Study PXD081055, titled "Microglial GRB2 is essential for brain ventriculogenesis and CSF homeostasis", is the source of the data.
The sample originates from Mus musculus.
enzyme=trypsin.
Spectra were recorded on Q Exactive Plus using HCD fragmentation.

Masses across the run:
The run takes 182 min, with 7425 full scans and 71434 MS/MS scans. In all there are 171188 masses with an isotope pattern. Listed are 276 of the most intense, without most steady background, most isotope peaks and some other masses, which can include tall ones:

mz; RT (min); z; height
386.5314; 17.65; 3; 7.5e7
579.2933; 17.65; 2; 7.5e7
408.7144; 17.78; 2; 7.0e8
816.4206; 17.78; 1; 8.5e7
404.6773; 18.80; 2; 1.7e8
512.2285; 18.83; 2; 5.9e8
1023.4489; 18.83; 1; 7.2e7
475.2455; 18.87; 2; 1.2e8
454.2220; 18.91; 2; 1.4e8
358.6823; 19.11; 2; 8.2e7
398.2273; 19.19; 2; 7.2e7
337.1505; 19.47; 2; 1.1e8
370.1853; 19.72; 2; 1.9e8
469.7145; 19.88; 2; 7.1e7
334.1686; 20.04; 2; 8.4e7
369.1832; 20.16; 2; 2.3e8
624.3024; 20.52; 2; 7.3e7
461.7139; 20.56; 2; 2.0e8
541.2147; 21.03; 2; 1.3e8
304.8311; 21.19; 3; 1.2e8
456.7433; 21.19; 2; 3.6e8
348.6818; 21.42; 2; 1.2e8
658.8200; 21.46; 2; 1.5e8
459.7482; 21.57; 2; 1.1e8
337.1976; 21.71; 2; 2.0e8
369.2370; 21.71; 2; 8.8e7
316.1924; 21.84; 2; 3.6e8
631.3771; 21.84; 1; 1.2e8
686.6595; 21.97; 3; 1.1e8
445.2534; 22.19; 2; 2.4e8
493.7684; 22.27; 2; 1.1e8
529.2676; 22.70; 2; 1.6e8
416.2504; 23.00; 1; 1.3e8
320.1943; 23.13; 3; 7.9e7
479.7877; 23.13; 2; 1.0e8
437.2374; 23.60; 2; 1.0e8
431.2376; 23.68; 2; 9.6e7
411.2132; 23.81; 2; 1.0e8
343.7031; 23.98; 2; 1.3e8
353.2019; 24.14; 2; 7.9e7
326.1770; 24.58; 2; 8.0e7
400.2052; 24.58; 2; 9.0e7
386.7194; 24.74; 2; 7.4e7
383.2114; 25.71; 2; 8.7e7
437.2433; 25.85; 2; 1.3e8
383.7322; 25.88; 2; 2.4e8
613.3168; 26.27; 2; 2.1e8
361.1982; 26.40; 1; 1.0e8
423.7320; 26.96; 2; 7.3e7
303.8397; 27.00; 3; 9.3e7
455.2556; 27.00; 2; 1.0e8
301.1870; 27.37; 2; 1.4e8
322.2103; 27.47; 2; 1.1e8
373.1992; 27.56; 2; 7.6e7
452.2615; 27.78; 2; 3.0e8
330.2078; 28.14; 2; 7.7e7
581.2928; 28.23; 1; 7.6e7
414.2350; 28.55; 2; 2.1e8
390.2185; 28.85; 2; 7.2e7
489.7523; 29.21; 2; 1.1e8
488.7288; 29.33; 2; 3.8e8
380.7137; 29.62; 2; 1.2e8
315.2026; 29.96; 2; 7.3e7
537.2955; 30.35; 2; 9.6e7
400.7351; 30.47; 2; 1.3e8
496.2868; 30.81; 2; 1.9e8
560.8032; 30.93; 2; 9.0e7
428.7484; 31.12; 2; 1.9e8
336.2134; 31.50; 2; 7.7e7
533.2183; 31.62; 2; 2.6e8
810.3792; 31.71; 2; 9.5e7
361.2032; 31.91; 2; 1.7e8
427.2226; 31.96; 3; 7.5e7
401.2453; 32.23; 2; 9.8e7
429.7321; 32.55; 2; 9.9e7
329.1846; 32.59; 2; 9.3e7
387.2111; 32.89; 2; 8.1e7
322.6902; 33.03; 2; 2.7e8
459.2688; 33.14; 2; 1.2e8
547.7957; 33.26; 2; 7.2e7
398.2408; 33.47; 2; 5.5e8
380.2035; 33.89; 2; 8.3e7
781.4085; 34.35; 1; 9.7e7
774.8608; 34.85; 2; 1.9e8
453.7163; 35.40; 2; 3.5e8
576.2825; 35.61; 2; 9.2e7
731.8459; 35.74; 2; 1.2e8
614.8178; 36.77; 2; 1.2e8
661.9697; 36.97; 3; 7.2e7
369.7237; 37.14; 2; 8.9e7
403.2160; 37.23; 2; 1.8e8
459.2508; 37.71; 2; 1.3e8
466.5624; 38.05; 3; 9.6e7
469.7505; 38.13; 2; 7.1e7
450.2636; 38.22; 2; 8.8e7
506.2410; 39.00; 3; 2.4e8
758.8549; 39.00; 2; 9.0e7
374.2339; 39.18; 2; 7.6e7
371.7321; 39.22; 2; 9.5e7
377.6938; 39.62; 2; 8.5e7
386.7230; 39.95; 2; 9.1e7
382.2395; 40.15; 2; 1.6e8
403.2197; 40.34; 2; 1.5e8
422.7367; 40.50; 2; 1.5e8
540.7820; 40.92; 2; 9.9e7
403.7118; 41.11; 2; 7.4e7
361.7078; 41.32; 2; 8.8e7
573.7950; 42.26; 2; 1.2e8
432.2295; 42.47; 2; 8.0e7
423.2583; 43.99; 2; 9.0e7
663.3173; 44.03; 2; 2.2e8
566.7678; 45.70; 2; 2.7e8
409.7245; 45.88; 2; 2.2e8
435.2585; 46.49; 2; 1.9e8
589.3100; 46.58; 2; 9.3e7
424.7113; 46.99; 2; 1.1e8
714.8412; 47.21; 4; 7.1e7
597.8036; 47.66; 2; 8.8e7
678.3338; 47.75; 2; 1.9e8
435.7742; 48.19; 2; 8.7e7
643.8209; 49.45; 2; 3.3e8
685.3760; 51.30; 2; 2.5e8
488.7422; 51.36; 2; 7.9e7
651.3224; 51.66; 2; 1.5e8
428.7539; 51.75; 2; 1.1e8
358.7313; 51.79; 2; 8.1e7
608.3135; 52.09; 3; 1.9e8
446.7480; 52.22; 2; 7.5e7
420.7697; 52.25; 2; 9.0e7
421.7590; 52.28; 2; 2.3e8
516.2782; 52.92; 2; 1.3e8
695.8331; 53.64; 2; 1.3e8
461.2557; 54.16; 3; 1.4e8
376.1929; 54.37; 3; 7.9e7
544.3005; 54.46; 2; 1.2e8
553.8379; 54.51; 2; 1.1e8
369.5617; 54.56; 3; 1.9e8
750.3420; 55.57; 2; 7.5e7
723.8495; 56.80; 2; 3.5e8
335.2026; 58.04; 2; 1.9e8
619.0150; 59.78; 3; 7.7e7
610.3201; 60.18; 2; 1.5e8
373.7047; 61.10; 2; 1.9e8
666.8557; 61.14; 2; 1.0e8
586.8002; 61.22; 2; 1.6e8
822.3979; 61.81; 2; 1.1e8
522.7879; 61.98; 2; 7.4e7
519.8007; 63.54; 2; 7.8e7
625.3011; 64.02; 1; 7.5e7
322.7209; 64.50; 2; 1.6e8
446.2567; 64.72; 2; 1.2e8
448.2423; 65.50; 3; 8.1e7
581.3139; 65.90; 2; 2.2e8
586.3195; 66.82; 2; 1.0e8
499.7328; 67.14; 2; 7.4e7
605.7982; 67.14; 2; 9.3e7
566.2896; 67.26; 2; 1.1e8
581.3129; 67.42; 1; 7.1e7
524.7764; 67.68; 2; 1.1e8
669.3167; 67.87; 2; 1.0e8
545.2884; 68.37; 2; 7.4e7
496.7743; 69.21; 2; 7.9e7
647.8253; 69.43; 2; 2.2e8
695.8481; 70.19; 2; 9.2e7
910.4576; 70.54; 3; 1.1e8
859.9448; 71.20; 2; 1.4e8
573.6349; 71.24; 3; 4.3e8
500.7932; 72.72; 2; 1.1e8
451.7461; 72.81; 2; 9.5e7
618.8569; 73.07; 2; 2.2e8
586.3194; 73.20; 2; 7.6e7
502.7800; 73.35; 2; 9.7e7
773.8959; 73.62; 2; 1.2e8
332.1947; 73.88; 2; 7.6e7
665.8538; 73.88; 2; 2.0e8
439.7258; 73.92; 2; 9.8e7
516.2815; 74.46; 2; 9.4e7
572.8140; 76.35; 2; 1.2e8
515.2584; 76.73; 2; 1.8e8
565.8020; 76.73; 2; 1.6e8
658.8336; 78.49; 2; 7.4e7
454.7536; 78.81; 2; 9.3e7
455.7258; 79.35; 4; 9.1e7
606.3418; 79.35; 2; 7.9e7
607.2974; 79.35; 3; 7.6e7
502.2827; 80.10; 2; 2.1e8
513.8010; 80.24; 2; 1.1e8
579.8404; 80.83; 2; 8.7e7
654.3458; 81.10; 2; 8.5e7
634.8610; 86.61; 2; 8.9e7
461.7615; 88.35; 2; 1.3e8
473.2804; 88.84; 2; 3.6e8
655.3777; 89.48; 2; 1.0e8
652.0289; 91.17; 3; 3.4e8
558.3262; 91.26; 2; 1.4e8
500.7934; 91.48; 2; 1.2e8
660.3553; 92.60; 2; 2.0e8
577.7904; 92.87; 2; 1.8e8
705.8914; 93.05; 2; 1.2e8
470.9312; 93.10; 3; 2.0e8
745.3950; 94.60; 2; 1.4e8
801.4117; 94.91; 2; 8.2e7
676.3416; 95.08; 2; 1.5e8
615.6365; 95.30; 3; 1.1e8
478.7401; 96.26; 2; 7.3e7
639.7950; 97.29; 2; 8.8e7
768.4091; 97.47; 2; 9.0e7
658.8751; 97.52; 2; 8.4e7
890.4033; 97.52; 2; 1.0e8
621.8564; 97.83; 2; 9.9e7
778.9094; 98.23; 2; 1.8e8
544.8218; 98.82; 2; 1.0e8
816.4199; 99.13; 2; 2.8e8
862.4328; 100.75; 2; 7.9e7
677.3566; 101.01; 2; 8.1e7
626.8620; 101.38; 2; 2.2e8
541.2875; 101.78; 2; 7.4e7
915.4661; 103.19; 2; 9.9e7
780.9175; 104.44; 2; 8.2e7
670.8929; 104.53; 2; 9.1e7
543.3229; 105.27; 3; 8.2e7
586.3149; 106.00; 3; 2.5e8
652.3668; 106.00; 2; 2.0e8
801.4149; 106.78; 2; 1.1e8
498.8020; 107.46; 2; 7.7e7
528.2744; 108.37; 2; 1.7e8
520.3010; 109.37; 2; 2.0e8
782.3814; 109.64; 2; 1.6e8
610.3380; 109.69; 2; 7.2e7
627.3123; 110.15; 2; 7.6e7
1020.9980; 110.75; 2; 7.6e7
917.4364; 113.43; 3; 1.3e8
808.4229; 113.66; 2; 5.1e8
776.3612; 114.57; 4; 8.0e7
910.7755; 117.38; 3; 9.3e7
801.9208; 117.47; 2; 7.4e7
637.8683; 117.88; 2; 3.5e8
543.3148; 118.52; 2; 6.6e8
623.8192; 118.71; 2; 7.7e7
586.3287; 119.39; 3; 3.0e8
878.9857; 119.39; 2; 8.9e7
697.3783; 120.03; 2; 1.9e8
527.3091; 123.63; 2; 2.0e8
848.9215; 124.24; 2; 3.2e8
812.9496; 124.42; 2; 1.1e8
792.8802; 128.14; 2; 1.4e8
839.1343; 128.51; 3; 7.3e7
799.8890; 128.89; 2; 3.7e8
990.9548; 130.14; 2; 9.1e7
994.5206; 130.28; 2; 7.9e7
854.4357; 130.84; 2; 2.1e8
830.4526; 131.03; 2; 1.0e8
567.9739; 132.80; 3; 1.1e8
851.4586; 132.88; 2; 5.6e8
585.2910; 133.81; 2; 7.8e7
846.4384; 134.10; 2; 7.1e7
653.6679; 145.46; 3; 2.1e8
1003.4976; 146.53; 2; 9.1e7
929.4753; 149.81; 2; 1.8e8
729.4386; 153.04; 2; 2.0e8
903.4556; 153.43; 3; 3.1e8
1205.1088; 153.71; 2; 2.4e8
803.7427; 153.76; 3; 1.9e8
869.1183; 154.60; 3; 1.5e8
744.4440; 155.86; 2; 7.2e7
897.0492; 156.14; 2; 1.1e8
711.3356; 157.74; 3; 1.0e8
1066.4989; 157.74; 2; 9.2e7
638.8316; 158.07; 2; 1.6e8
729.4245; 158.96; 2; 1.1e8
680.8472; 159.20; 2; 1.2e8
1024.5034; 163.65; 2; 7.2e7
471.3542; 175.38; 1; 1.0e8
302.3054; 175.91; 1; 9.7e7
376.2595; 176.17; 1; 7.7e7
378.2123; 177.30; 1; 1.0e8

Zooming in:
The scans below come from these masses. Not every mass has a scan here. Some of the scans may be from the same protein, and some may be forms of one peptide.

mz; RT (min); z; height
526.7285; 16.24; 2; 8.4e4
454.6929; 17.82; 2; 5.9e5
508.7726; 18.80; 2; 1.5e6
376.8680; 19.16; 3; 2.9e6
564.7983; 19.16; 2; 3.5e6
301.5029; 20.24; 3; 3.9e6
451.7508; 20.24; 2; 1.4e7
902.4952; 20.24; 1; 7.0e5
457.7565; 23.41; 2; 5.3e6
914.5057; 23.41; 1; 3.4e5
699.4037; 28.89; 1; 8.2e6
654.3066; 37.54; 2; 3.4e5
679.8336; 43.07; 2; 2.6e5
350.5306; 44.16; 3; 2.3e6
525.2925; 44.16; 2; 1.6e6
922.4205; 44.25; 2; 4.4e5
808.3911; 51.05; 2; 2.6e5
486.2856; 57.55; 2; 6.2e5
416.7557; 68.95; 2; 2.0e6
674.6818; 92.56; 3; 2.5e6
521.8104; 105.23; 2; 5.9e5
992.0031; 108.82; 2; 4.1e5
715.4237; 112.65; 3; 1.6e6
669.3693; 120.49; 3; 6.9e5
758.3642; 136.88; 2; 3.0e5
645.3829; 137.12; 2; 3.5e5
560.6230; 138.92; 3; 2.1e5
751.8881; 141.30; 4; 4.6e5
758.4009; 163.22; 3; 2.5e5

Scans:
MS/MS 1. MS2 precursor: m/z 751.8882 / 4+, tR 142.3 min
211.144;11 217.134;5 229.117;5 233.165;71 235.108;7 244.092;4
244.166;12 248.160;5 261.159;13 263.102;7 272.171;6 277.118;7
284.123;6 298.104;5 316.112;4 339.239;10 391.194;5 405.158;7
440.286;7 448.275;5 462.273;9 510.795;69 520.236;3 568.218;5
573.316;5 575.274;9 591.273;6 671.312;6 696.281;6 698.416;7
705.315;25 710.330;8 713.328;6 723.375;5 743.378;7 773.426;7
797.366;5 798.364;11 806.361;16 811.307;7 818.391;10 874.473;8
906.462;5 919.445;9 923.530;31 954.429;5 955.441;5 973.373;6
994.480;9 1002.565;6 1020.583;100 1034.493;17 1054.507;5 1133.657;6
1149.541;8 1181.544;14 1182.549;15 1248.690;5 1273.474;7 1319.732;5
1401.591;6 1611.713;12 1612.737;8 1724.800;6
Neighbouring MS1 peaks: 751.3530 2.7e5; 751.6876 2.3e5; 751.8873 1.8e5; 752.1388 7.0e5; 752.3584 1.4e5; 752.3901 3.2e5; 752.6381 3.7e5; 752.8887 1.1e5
Peptide candidates:
- FIPLKPC[+57.0215]FYQDFEADIPPQHLSLTK, probability 0.90
From: Secretory carrier-associated membrane protein 5 (Scamp5, Q9JKD3)
Assigned peaks: internal IP = 211.144, internal DI = 229.117, a_2 = 233.165, internal DF-CO = 235.108, internal QD = 244.092, y_2 = 248.160, b_2 = 261.159, internal DF = 263.102, internal FE = 277.118, internal EAD-H2O = 298.104, internal EAD = 316.112, internal PLK = 339.239, internal PC[+57.0215]F = 405.158, y_4 = 448.275, y_8++ = 462.273, y_9++ = 510.795, internal PC[+57.0215]FY = 568.218, internal PPQHL = 573.316, internal PC[+57.0215]FYQ = 696.281, y_6 = 698.416, internal PC[+57.0215]FYQD = 811.307, y_8 = 923.530, y_9-H2O = 1002.565, y_9 = 1020.583, y_10 = 1133.657, y_11 = 1248.690, y_12 = 1319.732

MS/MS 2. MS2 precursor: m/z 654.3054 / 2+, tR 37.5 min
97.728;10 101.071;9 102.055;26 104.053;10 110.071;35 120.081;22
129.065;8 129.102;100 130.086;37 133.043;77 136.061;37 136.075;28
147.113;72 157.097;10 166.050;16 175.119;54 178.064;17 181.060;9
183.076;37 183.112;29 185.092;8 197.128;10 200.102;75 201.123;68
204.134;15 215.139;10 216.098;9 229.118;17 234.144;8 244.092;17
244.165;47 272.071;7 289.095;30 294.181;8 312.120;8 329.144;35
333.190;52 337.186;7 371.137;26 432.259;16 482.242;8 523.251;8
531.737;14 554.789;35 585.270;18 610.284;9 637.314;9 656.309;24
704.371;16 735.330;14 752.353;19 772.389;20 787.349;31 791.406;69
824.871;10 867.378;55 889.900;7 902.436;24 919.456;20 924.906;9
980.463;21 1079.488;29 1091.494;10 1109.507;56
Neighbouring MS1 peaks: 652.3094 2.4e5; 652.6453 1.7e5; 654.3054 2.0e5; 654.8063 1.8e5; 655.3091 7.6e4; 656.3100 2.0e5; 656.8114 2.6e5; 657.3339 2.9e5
Peptide candidates:
- EVC[+57.0215]QSSGQVWK, probability 0.99
From: F-box only protein 21 (Fbxo21, Q8VDH1)
Assigned peaks: Q immonium = 101.071, a_1 = 102.055, y_1-H2O = 129.102, y_1-NH3 = 130.086, C(cam) immonium = 133.043, y_1 = 147.113, a_2 = 201.123, b_2 = 229.118, y_2 = 333.190, b_3-H2O = 371.137, y_3 = 432.259, y_9-NH3++ = 531.737, y_6 = 704.371, y_7 = 791.406, y_8-NH3 = 902.436, y_8 = 919.456, y_9 = 1079.488

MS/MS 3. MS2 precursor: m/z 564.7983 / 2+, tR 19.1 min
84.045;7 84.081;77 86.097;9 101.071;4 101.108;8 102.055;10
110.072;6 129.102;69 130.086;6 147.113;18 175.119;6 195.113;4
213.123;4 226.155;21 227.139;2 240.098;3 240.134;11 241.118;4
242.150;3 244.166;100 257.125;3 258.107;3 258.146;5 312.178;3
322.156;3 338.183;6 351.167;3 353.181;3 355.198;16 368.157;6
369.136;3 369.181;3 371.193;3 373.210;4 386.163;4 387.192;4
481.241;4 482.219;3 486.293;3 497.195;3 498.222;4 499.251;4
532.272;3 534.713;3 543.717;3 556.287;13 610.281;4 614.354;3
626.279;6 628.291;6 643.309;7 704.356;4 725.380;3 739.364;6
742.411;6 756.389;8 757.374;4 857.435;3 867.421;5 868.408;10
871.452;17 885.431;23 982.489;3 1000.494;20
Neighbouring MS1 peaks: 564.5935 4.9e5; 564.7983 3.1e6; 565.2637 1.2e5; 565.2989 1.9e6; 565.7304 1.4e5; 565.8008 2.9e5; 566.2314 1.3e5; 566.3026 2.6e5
Peptide candidates:
- KEEQQLEPK, probability 0.99
From: Stromal membrane-associated protein 1 (Smap1, Q91VZ6)
Assigned peaks: E-H2O immonium = 84.045, K-NH3 immonium = 84.081, L/I immonium = 86.097, Q immonium = 101.071, a_1 = 101.108, E immonium = 102.055, y_1-H2O = 129.102, y_1-NH3 = 130.086, y_1 = 147.113, y_2-H2O = 226.155, y_2-NH3 = 227.139, internal EQ-H2O = 240.098, b_2-H2O = 240.134, b_2-NH3 = 241.118, internal QL = 242.150, y_2 = 244.166, internal QQ = 257.125, internal EQ = 258.107, b_2 = 258.146, b_5++ = 322.156, internal QLE-H2O = 353.181, y_3-H2O = 355.198, b_3-H2O = 369.181, internal QLE = 371.193, y_3 = 373.210, b_3 = 387.192, y_4 = 486.293, b_4-NH3 = 498.222, internal EQQL = 499.251, prec-NH3++ = 556.287, y_5 = 614.354, b_5-NH3 = 626.279, b_5 = 643.309, y_6-NH3 = 725.380, b_6-NH3 = 739.364, y_6 = 742.411, b_6 = 756.389, a_7 = 857.435, b_7-H2O = 867.421, b_7-NH3 = 868.408, y_7 = 871.452, b_7 = 885.431, b_8 = 982.489, y_8 = 1000.494

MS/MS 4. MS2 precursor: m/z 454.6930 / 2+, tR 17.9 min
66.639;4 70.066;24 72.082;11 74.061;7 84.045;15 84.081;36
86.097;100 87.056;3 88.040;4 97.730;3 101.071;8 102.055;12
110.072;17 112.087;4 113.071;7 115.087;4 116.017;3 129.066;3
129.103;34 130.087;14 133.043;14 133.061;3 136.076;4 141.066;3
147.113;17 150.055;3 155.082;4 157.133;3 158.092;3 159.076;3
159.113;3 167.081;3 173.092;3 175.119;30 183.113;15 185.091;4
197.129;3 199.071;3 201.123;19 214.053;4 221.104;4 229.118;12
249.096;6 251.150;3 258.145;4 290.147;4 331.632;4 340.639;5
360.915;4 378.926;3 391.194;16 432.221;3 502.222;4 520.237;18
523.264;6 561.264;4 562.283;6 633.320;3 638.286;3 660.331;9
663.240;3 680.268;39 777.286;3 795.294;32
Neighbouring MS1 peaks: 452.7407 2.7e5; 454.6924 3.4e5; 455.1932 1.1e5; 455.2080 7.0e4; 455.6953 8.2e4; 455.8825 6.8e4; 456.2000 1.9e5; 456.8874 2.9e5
Peptide candidates:
- LDC[+57.0215]ETDR, probability 0.99
From: Ras-related protein Rab-12 (Rab12, P35283)
Assigned peaks: T immonium = 74.061, E-H2O immonium = 84.045, L/I immonium = 86.097, D immonium = 88.040, E immonium = 102.055, R-NH3 immonium = 112.087, C(cam) immonium = 133.043, y_1-NH3 = 158.092, y_1 = 175.119, a_2 = 201.123, b_2 = 229.118, y_2 = 290.147, y_5-H2O++ = 331.632, y_5++ = 340.639, y_3 = 391.194, y_4-H2O = 502.222, y_4 = 520.237, y_5-NH3 = 663.240, y_5 = 680.268, y_6-H2O = 777.286, y_6 = 795.294

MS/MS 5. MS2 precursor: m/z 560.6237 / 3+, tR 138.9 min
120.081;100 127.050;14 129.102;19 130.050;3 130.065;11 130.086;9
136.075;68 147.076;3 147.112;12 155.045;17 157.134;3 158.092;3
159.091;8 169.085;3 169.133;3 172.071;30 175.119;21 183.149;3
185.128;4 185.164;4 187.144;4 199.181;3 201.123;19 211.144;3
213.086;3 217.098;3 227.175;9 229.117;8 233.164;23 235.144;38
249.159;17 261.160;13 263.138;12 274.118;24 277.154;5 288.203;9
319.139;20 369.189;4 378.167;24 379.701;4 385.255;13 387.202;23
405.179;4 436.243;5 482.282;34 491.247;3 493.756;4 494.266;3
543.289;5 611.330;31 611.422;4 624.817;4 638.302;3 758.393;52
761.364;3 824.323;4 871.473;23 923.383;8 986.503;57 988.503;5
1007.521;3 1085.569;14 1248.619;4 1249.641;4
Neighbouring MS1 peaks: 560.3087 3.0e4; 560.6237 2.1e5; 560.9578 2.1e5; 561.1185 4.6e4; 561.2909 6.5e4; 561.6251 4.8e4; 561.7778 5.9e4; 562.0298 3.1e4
Peptide candidates:
- GNFIYVDIFEGHLR, probability 0.99
From: Chondroitin sulfate proteoglycan 4 (Cspg4, Q8VHY0)
Assigned peaks: F immonium = 120.081, Y immonium = 136.075, b_2-NH3 = 155.045, y_1-NH3 = 158.092, b_2 = 172.071, y_1 = 175.119, internal DI-CO = 201.123, internal DI = 229.117, internal FI-CO = 233.164, internal YV-CO = 235.144, internal IY-CO = 249.159, internal FI = 261.160, internal YV = 263.138, internal IY = 277.154, y_2 = 288.203, b_3 = 319.139, internal YVD = 378.167, y_6++ = 379.701, y_7++ = 436.243, y_4 = 482.282, internal IYVD = 491.247, y_8++ = 493.756, y_9++ = 543.289, y_5 = 611.330, y_10++ = 624.817, y_6 = 758.393, y_7 = 871.473, y_8 = 986.503, y_9 = 1085.569, y_10 = 1248.619

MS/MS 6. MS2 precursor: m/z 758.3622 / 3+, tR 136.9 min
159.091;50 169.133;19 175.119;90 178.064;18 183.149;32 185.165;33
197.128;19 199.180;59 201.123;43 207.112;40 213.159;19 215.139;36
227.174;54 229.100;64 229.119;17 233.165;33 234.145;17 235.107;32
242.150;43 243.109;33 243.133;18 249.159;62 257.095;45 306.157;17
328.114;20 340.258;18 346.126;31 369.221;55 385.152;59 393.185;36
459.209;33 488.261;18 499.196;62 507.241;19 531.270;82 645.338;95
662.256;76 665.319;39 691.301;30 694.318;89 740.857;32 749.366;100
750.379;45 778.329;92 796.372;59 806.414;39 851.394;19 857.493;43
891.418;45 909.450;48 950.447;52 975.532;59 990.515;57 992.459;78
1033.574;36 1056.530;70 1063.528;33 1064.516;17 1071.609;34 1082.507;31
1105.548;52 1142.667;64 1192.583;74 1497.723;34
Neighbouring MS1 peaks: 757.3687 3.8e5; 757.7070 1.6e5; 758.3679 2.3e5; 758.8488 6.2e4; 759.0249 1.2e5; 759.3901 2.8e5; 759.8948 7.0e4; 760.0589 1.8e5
Peptide candidates:
- SFSWGIDPYDQPNAIYIER at M+2, probability 0.35
From: Sortilin-related receptor (Sorl1, O88307), if the peptide is right
Assigned peaks: W immonium = 159.091, y_1 = 175.119, a_2 = 207.112, b_2 = 235.107, y_8++ = 488.261, y_8 = 975.532

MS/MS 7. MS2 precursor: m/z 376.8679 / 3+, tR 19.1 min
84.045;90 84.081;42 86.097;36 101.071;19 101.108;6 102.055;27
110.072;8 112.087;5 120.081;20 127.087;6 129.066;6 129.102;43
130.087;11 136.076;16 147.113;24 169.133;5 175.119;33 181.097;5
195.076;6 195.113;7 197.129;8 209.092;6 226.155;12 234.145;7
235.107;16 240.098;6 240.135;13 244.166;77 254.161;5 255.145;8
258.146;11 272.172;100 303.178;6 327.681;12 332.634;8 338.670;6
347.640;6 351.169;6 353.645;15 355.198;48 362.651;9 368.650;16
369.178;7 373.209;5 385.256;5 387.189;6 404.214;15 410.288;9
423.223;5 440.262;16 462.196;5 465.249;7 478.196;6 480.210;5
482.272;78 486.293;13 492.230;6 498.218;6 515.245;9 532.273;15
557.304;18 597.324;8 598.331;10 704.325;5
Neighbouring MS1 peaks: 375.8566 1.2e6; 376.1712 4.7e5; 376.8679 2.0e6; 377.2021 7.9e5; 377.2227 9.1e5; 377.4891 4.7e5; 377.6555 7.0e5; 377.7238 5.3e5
Same neutral mass as scan 3, in a different charge state and at about the same time. Recurring here: scan 3's b_2, b_3, y_1, y_2, y_3 and y_4.
Peptide candidates:
- KEEQQLEPK, probability 0.99
From: Stromal membrane-associated protein 1 (Smap1, Q91VZ6)
Assigned peaks: E-H2O immonium = 84.045, K-NH3 immonium = 84.081, L/I immonium = 86.097, Q immonium = 101.071, a_1 = 101.108, E immonium = 102.055, y_1-H2O = 129.102, y_1-NH3 = 130.087, y_1 = 147.113, y_2-H2O = 226.155, b_2-H2O = 240.135, y_2 = 244.166, b_2 = 258.146, y_3-H2O = 355.198, b_3-H2O = 369.178, y_3 = 373.209, b_3 = 387.189, y_4 = 486.293, b_4-NH3 = 498.218, b_4 = 515.245, y_5-NH3 = 597.324

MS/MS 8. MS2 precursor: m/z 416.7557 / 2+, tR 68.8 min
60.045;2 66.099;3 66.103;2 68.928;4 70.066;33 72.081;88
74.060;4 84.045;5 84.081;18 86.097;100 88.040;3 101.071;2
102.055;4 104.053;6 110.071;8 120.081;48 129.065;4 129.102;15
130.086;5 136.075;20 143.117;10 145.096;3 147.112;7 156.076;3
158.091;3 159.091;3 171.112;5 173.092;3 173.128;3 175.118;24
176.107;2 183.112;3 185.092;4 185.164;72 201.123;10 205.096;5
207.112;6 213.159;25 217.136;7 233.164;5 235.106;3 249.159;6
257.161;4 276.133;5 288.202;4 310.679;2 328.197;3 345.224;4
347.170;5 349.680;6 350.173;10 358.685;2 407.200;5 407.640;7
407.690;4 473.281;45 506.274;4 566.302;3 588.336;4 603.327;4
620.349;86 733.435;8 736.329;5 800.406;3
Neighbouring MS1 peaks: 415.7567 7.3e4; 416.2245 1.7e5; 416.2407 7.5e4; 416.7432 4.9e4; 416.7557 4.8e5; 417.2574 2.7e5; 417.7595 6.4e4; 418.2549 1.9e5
Peptide candidates:
- VLFGAAVR, probability 0.95
From: Pre-rRNA-processing protein TSR2 homolog (Tsr2, Q8C8T8)
Assigned peaks: V immonium = 72.081, L/I immonium = 86.097, internal GA-CO = 101.071, F immonium = 120.081, internal GA = 129.065, internal AV-CO = 143.117, y_1-NH3 = 158.091, internal AV = 171.112, y_1 = 175.118, a_2 = 185.164, internal FG = 205.096, b_2 = 213.159, y_2-NH3 = 257.161, internal FGA = 276.133, y_6++ = 310.679, y_3-NH3 = 328.197, y_3 = 345.224, internal FGAA = 347.170, y_5 = 473.281, y_6-NH3 = 603.327, y_6 = 620.349, y_7 = 733.435

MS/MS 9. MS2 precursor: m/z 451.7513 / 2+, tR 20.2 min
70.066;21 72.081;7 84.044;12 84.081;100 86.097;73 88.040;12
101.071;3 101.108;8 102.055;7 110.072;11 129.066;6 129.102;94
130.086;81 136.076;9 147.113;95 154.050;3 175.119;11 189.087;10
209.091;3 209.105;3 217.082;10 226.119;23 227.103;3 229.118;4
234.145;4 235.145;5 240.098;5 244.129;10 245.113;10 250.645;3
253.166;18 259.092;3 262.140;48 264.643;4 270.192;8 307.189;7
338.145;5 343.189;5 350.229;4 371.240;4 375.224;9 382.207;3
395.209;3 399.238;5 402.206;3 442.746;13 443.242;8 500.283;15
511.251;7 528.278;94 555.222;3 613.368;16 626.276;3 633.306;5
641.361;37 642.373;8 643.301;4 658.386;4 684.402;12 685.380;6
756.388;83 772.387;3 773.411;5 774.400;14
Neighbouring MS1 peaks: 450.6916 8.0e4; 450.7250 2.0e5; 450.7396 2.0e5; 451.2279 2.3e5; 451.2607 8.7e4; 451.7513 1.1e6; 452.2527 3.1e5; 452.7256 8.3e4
Peptide candidates:
- IREEIDK, probability 0.99
From: Septin-5 (Septin5, Q9Z2Q6)
Assigned peaks: E-H2O immonium = 84.044, K-NH3 immonium = 84.081, L/I immonium = 86.097, D immonium = 88.040, K immonium = 101.108, E immonium = 102.055, y_1-H2O = 129.102, y_1-NH3 = 130.086, y_1 = 147.113, internal ID = 229.118, y_2-H2O = 244.129, y_2-NH3 = 245.113, b_2-NH3 = 253.166, internal EE = 259.092, y_2 = 262.140, b_4++ = 264.643, b_2 = 270.192, a_3 = 371.240, y_3 = 375.224, b_3-NH3 = 382.207, y_6++ = 395.209, b_3 = 399.238, prec-H2O++ = 442.746, prec-NH3++ = 443.242, a_4 = 500.283, b_4-NH3 = 511.251, b_4 = 528.278, a_5 = 613.368, y_5 = 633.306, b_5 = 641.361, b_6 = 756.388, y_6-NH3 = 772.387

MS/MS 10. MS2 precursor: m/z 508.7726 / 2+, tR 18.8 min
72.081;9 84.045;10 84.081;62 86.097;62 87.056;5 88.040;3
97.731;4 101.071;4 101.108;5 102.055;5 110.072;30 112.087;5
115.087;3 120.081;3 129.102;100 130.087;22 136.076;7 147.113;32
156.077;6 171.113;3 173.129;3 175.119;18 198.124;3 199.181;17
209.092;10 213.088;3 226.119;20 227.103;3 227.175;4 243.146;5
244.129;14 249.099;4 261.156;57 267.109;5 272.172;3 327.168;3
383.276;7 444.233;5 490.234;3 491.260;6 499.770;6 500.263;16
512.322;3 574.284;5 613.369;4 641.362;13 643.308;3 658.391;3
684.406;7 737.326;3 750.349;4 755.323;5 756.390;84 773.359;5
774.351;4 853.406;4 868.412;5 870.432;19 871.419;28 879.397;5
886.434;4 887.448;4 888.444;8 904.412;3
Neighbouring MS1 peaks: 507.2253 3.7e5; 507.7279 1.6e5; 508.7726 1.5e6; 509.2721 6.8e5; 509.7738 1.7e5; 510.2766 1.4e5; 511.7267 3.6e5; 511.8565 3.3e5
Peptide candidates:
- LLREEDNK, probability 0.99
From: Stromal membrane-associated protein 1 (Smap1, Q91VZ6)
Assigned peaks: E-H2O immonium = 84.045, K-NH3 immonium = 84.081, L/I immonium = 86.097, N immonium = 87.056, D immonium = 88.040, K immonium = 101.108, E immonium = 102.055, R-NH3 immonium = 112.087, y_1-H2O = 129.102, y_1-NH3 = 130.087, y_1 = 147.113, a_2 = 199.181, b_2 = 227.175, y_2-H2O = 243.146, y_2-NH3 = 244.129, y_2 = 261.156, b_3 = 383.276, prec-H2O++ = 499.770, prec-NH3++ = 500.263, b_4 = 512.322, a_5 = 613.369, b_5 = 641.362, b_6 = 756.390, b_7-NH3 = 853.406, b_7 = 870.432, y_7-NH3 = 886.434

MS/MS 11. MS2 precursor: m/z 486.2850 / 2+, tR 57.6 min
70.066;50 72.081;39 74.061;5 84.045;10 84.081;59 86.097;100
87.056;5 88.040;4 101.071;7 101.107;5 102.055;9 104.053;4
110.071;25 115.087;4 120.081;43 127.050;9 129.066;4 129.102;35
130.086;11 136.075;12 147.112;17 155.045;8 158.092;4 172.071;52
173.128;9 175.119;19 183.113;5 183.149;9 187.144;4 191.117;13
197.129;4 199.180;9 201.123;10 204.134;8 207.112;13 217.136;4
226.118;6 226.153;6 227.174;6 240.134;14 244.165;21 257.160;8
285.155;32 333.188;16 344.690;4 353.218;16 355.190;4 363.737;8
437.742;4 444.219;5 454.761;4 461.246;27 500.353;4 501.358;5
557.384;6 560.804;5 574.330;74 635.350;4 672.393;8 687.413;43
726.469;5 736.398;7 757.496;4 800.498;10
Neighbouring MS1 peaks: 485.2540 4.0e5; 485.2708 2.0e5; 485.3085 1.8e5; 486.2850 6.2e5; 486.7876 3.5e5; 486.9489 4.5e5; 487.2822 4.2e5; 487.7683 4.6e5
Peptide candidates:
- GNLLLQGTR, probability 0.99
From: Chondroitin sulfate proteoglycan 4 (Cspg4, Q8VHY0)
Assigned peaks: T immonium = 74.061, Q-NH3 immonium = 84.045, L/I immonium = 86.097, N immonium = 87.056, Q immonium = 101.071, b_2-NH3 = 155.045, y_1-NH3 = 158.092, b_2 = 172.071, y_1 = 175.119, internal LL-CO = 199.180, internal LL = 227.174, a_3 = 257.160, b_3 = 285.155, y_3 = 333.188, y_4-NH3 = 444.219, y_4 = 461.246, y_5 = 574.330, y_6 = 687.413, y_7 = 800.498

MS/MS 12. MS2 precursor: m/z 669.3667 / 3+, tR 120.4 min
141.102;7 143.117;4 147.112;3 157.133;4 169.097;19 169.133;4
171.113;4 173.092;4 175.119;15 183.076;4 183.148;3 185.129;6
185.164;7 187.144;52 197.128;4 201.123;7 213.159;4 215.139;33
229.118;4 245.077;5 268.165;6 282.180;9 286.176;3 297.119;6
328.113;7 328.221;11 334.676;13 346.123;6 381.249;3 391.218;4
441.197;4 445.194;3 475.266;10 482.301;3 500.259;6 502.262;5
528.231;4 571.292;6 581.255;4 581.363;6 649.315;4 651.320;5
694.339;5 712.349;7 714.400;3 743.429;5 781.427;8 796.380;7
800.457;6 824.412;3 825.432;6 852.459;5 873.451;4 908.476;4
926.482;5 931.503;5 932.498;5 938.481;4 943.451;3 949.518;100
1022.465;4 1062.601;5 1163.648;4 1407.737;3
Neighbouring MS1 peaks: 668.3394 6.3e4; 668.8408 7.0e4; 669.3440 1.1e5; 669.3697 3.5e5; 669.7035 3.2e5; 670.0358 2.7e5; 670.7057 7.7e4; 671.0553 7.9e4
Peptide candidates:
- TLLATVDETIPALPASTHR, probability 0.99
From: Focal adhesion kinase 1 (Ptk2, P34152)
Assigned peaks: internal PA-CO = 141.102, internal LA-CO = 157.133, internal PA = 169.097, internal AT = 173.092, y_1 = 175.119, internal LA = 185.129, a_2 = 187.144, b_2-H2O = 197.128, internal TV = 201.123, b_2 = 215.139, internal DE = 245.077, internal LAT-H2O = 268.165, internal IPA = 282.180, internal LAT = 286.176, internal DET-H2O = 328.113, b_3 = 328.221, y_6++ = 334.676, internal DET = 346.123, b_4-H2O = 381.249, y_7++ = 391.218, internal TVDE = 445.194, y_9++ = 475.266, y_4 = 500.259, y_5 = 571.292, b_6-H2O = 581.363, y_6-NH3 = 651.320, b_7 = 714.400, y_7 = 781.427, b_8-H2O = 825.432, y_8 = 852.459, b_9-H2O = 926.482, y_9-H2O = 931.503, y_9-NH3 = 932.498, y_9 = 949.518, y_10 = 1062.601, y_11 = 1163.648

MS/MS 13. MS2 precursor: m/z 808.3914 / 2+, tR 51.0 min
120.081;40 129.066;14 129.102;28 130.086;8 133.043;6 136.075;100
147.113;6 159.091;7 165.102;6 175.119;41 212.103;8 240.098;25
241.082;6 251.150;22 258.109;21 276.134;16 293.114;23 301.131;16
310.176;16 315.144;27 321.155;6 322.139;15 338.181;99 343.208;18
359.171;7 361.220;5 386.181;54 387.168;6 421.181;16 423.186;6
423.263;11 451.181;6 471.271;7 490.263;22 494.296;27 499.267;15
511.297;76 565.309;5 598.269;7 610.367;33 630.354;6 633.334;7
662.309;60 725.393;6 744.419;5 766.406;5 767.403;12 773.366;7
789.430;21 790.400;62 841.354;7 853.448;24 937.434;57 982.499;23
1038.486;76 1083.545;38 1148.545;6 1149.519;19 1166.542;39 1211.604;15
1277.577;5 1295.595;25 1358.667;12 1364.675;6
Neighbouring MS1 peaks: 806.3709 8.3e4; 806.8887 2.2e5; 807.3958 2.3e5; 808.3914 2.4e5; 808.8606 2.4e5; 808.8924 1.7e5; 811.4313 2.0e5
Peptide candidates:
- EQFQTEQDVPAPAR, probability 0.99
From: E3 ubiquitin-protein ligase RNF170 (Rnf170, Q8CBG9)
Assigned peaks: F immonium = 120.081, y_1 = 175.119, b_2-H2O = 240.098, b_2-NH3 = 241.082, b_2 = 258.109, y_3 = 343.208, b_3-H2O = 387.168, y_5 = 511.297, y_6 = 610.367, y_7 = 725.393, y_8 = 853.448, y_9 = 982.499, y_10 = 1083.545, y_11 = 1211.604, y_12 = 1358.667

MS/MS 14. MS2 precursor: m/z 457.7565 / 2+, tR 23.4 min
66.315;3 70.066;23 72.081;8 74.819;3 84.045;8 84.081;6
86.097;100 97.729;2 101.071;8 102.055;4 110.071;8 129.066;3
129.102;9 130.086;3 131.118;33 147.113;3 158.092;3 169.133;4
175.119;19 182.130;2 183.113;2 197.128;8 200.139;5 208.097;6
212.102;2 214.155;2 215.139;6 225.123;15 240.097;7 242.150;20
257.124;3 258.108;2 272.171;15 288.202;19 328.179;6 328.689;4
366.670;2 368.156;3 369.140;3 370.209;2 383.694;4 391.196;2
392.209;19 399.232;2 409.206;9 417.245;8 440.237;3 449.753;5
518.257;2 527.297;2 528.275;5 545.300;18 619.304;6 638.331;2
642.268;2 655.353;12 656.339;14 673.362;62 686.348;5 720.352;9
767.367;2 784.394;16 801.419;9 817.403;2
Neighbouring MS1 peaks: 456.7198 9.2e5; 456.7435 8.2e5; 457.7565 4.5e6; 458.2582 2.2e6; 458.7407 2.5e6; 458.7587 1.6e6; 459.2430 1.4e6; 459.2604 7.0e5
Peptide candidates:
- LQQQELR, probability 0.99
From: Kinesin-like protein KIF2A (Kif2a, P28740)
Assigned peaks: E-H2O immonium = 84.045, L/I immonium = 86.097, Q immonium = 101.071, E immonium = 102.055, y_1-NH3 = 158.092, y_1 = 175.119, a_2 = 214.155, b_2-NH3 = 225.123, internal QE-H2O = 240.097, b_2 = 242.150, internal QQ = 257.124, internal QE = 258.108, y_2 = 288.202, y_5-H2O++ = 328.179, b_3 = 370.209, y_6-H2O++ = 392.209, y_3-H2O = 399.232, y_3 = 417.245, y_4-H2O = 527.297, y_4-NH3 = 528.275, y_4 = 545.300, y_5-H2O = 655.353, y_5-NH3 = 656.339, y_5 = 673.362, y_6-NH3 = 784.394, y_6 = 801.419
Further peaks fit a co-eluting peptide: VPTTVEDR, charge 2, m/z 458.74; its peaks: b_2 = 197.128, y_4 = 518.257, y_5 = 619.304, y_6 = 720.352, y_7 = 817.403

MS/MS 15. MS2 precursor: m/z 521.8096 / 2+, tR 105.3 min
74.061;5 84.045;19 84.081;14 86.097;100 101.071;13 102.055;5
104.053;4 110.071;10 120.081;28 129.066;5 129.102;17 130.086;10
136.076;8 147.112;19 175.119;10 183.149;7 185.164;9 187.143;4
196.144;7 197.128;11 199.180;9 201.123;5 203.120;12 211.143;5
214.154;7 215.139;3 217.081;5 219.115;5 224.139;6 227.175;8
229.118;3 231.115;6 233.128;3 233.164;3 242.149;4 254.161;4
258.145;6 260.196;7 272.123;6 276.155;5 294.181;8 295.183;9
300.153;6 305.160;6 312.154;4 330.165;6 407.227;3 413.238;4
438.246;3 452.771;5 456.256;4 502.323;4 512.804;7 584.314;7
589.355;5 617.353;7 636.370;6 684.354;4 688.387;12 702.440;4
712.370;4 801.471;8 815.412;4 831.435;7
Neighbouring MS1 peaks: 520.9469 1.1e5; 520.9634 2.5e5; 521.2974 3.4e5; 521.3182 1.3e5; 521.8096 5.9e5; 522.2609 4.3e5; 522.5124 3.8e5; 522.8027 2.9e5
Peptide candidates:
- QLLADLIEK, probability 0.99
From: Plexin-A3 (Plxna3, P70208)
Assigned peaks: E-H2O immonium = 84.045, K-NH3 immonium = 84.081, L/I immonium = 86.097, a_1 = 101.071, E immonium = 102.055, y_1-H2O = 129.102, y_1-NH3 = 130.086, y_1 = 147.112, a_2 = 214.154, b_2-H2O = 224.139, b_2 = 242.149, y_2-H2O = 258.145, y_2 = 276.155, internal LAD = 300.153, internal LLAD = 413.238, y_4 = 502.323, prec-H2O++ = 512.804, y_5 = 617.353, b_6-H2O = 636.370, y_6 = 688.387, y_7 = 801.471

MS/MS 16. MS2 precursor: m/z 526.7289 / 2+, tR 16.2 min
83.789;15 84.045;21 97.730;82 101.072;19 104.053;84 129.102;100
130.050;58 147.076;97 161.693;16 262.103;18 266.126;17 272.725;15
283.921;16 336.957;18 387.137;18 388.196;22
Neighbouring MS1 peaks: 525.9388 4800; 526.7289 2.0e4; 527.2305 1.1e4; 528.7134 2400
Peptide candidates:
- MKQQM[+15.9949]QDQ, probability 0.65
- M[+15.9949]KQQMQDQ, probability 0.25
The site of the modification is ambiguous.
From: Septin-5 (Septin5, Q9Z2Q6)
Assigned peaks for the first candidate: Q-NH3 immonium = 84.045, Q immonium = 101.072, M immonium = 104.053, y_1-NH3 = 130.050, y_1 = 147.076, y_2 = 262.103, b_3 = 388.196

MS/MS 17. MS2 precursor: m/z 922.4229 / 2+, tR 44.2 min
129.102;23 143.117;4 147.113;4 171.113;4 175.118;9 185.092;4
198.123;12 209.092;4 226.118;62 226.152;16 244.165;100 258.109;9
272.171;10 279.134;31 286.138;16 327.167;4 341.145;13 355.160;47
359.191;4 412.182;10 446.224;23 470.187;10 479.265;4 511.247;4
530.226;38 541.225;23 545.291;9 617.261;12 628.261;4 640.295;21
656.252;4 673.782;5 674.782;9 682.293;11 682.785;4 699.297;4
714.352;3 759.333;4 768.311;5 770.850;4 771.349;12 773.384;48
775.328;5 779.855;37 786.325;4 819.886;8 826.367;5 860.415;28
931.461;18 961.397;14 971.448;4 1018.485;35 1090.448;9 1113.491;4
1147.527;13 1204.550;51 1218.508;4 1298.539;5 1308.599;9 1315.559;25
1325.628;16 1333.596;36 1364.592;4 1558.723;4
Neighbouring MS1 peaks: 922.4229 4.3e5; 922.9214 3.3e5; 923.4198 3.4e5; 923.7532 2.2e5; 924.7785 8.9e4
Peptide candidates:
- VADPQEGESASPMVSDPK, probability 0.99
From: Tetratricopeptide repeat protein 1 (Ttc1, Q91Z38)
Assigned peaks: y_1-H2O = 129.102, a_2 = 143.117, y_1 = 147.113, b_2 = 171.113, internal SP = 185.092, internal PQ-CO = 198.123, internal PQ = 226.118, y_2-H2O = 226.152, y_2 = 244.165, internal QE = 258.109, b_3 = 286.138, internal DPQ = 341.145, internal PQE = 355.160, y_3 = 359.191, internal ADPQ = 412.182, y_4 = 446.224, internal DPQE = 470.187, b_5 = 511.247, internal PMVSD = 530.226, internal PQEGE = 541.225, y_5 = 545.291, b_6 = 640.295, y_15-H2O++ = 770.850, y_15-NH3++ = 771.349, y_7 = 773.384, y_15++ = 779.855, y_8 = 860.415, y_9 = 931.461, y_10 = 1018.485, y_11 = 1147.527, y_12 = 1204.550, y_13 = 1333.596

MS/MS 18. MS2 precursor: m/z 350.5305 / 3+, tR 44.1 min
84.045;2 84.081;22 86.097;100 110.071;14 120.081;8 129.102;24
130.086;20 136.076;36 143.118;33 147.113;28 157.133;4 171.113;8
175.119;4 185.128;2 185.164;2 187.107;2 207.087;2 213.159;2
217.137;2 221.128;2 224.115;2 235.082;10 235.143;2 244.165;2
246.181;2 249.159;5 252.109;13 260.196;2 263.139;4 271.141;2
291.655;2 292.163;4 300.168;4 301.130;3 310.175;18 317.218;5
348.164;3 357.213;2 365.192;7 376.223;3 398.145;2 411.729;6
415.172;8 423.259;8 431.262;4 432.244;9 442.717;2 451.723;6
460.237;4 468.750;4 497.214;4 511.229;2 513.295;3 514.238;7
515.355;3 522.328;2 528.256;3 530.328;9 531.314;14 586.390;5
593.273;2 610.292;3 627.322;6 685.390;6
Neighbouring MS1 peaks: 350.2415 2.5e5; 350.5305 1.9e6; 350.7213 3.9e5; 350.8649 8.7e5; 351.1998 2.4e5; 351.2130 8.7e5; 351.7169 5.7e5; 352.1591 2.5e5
Peptide candidates:
- LNHYVLYK, probability 0.99
From: 26S proteasome non-ATPase regulatory subunit 3 (Psmd3, P14685)
Assigned peaks: K-NH3 immonium = 84.081, L/I immonium = 86.097, H immonium = 110.071, y_1-H2O = 129.102, y_1-NH3 = 130.086, Y immonium = 136.076, y_1 = 147.113, internal VL-CO = 185.164, internal VL = 213.159, internal NH-CO = 224.115, internal YV-CO = 235.143, internal NH = 252.109, internal YV = 263.139, y_2-H2O = 292.163, internal HY = 301.130, y_2 = 310.175, b_3-NH3 = 348.164, b_3 = 365.192, internal YVL = 376.223, y_6++ = 411.729, internal NHY = 415.172, y_3 = 423.259, y_7-NH3++ = 460.237, y_7++ = 468.750, b_4-NH3 = 511.229, internal NHYV = 514.238, y_4 = 522.328, b_4 = 528.256, b_5-NH3 = 610.292, b_5 = 627.322, y_5 = 685.390

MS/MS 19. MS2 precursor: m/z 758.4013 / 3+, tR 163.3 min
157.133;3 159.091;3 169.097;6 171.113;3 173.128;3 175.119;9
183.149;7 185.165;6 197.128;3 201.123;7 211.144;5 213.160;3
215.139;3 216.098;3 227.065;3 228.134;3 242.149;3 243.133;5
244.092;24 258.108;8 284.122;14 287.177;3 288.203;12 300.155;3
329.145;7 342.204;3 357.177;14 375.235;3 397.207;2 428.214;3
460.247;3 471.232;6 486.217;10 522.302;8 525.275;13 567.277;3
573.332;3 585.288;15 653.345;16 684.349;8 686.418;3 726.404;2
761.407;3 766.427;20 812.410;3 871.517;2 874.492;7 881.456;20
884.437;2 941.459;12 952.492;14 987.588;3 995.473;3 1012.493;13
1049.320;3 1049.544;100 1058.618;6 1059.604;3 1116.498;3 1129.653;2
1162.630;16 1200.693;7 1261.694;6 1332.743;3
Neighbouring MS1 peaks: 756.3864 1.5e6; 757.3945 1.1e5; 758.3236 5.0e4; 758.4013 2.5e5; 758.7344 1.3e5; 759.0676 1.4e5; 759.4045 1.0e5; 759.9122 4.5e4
Peptide candidates:
- DQLEVVQEAVLPADIMFSLR, probability 0.99
From: Chondroitin sulfate proteoglycan 4 (Cspg4, Q8VHY0)
Assigned peaks: internal PA = 169.097, internal AV = 171.113, internal SL-CO = 173.128, y_1 = 175.119, internal LP-CO = 183.149, internal VL-CO = 185.165, internal SL = 201.123, internal LP = 211.144, internal VL = 213.160, internal LE-CO = 215.139, a_2 = 216.098, b_2-NH3 = 227.065, internal VQ = 228.134, internal QL = 242.149, internal LE = 243.133, b_2 = 244.092, internal QE = 258.108, internal PAD = 284.122, y_2 = 288.203, internal EAV = 300.155, internal QEA = 329.145, internal LEV = 342.204, b_3 = 357.177, y_3 = 375.235, internal LPAD = 397.207, internal VQEA = 428.214, b_4 = 486.217, y_4 = 522.302, y_9++ = 525.275, b_5-H2O = 567.277, b_5 = 585.288, y_5 = 653.345, b_6 = 684.349, y_6 = 766.427, b_7 = 812.410, y_7 = 881.456, b_8 = 941.459, y_8 = 952.492, b_9-NH3 = 995.473, b_9 = 1012.493, y_9 = 1049.544, y_10 = 1162.630, y_11 = 1261.694, y_12 = 1332.743

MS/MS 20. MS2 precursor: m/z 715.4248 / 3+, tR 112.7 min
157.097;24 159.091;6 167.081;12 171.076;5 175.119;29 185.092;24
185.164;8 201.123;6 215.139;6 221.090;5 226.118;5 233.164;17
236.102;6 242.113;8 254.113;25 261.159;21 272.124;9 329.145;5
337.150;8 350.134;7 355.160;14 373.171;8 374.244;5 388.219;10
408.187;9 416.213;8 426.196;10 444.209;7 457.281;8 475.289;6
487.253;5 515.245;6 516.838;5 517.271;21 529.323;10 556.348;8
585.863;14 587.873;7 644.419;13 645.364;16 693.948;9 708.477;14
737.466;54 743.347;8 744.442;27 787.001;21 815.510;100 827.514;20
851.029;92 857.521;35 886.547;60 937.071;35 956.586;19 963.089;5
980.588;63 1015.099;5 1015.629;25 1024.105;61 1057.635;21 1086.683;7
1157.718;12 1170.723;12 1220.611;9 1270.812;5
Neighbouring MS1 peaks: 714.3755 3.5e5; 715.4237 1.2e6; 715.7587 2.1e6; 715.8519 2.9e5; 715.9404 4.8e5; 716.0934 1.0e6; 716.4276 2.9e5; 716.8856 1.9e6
Peptide candidates:
- QFIMPVVSAISSRIIKTPR at M+1, probability 0.15
- SILNSLYELLAALIRGNRK, probability 0.15
Another sequence also explains some of the peaks.
From: Histone-lysine N-methyltransferase 2A (Kmt2a, P55200), if the peptide is right
Assigned peaks for the first candidate: y_1 = 175.119, y_9++ = 529.323, y_10++ = 585.863, y_9 = 1057.635, y_10 = 1170.723

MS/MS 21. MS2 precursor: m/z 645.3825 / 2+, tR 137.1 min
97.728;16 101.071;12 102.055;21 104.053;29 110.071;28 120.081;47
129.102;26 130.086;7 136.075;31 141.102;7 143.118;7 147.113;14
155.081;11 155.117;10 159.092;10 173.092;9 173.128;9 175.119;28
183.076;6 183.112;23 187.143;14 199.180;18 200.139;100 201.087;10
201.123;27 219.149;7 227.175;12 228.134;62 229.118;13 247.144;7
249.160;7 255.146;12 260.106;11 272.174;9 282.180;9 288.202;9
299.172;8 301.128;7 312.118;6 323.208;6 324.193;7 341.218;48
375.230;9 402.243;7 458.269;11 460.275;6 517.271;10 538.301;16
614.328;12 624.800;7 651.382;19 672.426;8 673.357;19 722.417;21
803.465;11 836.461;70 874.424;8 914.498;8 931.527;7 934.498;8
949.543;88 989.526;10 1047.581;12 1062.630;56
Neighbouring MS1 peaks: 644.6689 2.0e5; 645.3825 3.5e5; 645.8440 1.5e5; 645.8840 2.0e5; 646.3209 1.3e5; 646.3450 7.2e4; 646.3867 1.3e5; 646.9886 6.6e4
Peptide candidates:
- NLLLNALYTVR, probability 0.99
From: Sortilin-related receptor (Sorl1, O88307)
Assigned peaks: Y immonium = 136.075, internal TV-CO = 173.128, y_1 = 175.119, internal TV-H2O = 183.112, internal LL-CO = 199.180, a_2 = 200.139, internal TV = 201.123, internal LL = 227.175, b_2 = 228.134, internal LNA = 299.172, b_3-H2O = 323.208, b_3-NH3 = 324.193, b_3 = 341.218, y_4 = 538.301, y_5 = 651.382, y_6 = 722.417, y_7 = 836.461, y_8-H2O = 931.527, y_8 = 949.543, y_9 = 1062.630

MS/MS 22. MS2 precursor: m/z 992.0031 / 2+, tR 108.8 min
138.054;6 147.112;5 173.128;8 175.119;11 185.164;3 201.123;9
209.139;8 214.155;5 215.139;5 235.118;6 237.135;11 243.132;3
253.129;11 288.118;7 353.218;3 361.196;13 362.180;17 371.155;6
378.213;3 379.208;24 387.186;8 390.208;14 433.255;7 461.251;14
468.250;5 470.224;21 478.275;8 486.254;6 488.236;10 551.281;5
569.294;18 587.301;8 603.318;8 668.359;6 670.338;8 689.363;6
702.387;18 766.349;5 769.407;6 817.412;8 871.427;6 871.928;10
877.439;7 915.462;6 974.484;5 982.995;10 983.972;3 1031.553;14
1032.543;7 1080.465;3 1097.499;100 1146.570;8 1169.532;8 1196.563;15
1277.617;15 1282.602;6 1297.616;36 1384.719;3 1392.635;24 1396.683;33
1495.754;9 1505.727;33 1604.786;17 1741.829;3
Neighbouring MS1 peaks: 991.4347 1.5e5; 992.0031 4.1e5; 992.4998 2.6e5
Peptide candidates:
- QIHVIDMDTIDVSNLNR, probability 0.99
From: NEDD8-activating enzyme E1 catalytic subunit (Uba3, Q8C878)
Assigned peaks: y_1 = 175.119, a_2 = 214.155, b_3-H2O = 361.196, b_3-NH3 = 362.180, b_3 = 379.208, b_4-NH3 = 461.251, b_4 = 478.275, y_5 = 603.318, b_6-NH3 = 689.363, y_6 = 702.387, y_7 = 817.412, y_15++ = 871.427, y_15++ isotope = 871.928, prec-H2O++ = 982.995, y_9 = 1031.553, y_10 = 1146.570, y_11 = 1277.617, y_12 = 1392.635, y_13 = 1505.727, y_14 = 1604.786

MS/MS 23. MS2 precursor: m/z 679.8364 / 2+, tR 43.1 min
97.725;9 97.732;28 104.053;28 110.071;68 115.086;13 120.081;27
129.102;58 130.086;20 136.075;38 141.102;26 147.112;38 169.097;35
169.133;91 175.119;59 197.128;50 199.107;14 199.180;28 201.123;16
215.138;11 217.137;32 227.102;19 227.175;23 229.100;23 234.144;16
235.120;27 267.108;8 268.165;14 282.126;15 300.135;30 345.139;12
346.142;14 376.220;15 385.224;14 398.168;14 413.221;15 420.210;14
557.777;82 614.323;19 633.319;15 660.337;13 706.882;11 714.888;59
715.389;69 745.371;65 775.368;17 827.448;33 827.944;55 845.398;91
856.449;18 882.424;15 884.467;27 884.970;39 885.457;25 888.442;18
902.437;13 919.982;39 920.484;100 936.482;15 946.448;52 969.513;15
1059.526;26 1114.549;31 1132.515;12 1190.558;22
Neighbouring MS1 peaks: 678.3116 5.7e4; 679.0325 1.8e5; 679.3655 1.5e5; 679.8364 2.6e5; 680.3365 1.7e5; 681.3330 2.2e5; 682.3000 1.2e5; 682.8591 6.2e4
Peptide candidates:
- APMLTPDQEAGTK, probability 0.99
From: Plexin-A3 (Plxna3, P70208)
Assigned peaks: M immonium = 104.053, y_1-H2O = 129.102, y_1-NH3 = 130.086, a_2 = 141.102, y_1 = 147.112, b_2 = 169.097, b_3-H2O = 282.126, b_3 = 300.135, y_4 = 376.220, a_4 = 385.224, b_4 = 413.221, y_6 = 633.319, y_8 = 845.398, y_9 = 946.448, y_10 = 1059.526, y_11 = 1190.558

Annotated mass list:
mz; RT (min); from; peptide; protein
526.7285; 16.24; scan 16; MKQQM[+15.9949]QDQ (site uncertain); Septin5
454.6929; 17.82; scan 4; LDC[+57.0215]ETDR; Rab12
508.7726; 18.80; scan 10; LLREEDNK; Smap1
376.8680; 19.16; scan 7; KEEQQLEPK; Smap1
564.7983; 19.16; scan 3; KEEQQLEPK; Smap1
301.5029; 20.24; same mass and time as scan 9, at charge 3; IREEIDK; Septin5
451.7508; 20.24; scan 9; IREEIDK; Septin5
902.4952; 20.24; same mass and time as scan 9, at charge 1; IREEIDK; Septin5
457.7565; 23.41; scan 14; LQQQELR; Kif2a
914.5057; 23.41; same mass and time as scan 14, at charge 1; LQQQELR; Kif2a
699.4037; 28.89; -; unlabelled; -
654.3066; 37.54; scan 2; EVC[+57.0215]QSSGQVWK; Fbxo21
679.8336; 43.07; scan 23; APMLTPDQEAGTK; Plxna3
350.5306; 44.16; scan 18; LNHYVLYK; Psmd3
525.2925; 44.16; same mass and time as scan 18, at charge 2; LNHYVLYK; Psmd3
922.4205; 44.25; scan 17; VADPQEGESASPMVSDPK; Ttc1
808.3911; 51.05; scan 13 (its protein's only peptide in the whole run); EQFQTEQDVPAPAR; Rnf170 (rests on one peptide)
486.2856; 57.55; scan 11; GNLLLQGTR; Cspg4
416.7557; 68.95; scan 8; VLFGAAVR; Tsr2
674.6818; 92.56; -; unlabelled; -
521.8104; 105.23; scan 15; QLLADLIEK; Plxna3
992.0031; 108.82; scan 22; QIHVIDMDTIDVSNLNR; Uba3
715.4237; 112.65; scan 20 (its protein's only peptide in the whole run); QFIMPVVSAISSRIIKTPR at M+1 (only a guess); Kmt2a, if the peptide is right (rests on one peptide)
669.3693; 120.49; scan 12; TLLATVDETIPALPASTHR; Ptk2
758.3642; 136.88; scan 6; SFSWGIDPYDQPNAIYIER at M+2 (only a guess); Sorl1, if the peptide is right
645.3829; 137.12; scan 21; NLLLNALYTVR; Sorl1
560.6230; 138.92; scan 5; GNFIYVDIFEGHLR; Cspg4
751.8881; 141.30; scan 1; FIPLKPC[+57.0215]FYQDFEADIPPQHLSLTK; Scamp5
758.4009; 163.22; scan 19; DQLEVVQEAVLPADIMFSLR; Cspg4

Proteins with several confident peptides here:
- Scans 3, 7 and 10: 2 peptides of Stromal membrane-associated protein 1 (Smap1, Q91VZ6). These scans cover residues 24-31 and 169-177 of its 440 residues.
- Scans 5, 11 and 19: 3 peptides of Chondroitin sulfate proteoglycan 4 (Cspg4, Q8VHY0). These scans cover residues 249-262, 837-845 and 1265-1284 of its 2327 residues.
- Scans 9 and 16: 2 peptides of Septin-5 (Septin5, Q9Z2Q6). These scans cover residues 206-212 and 362-369 of its 369 residues.
- Scans 15 and 23: 2 peptides of Plexin-A3 (Plxna3, P70208). These scans cover residues 1386-1394 and 1616-1628 of its 1872 residues.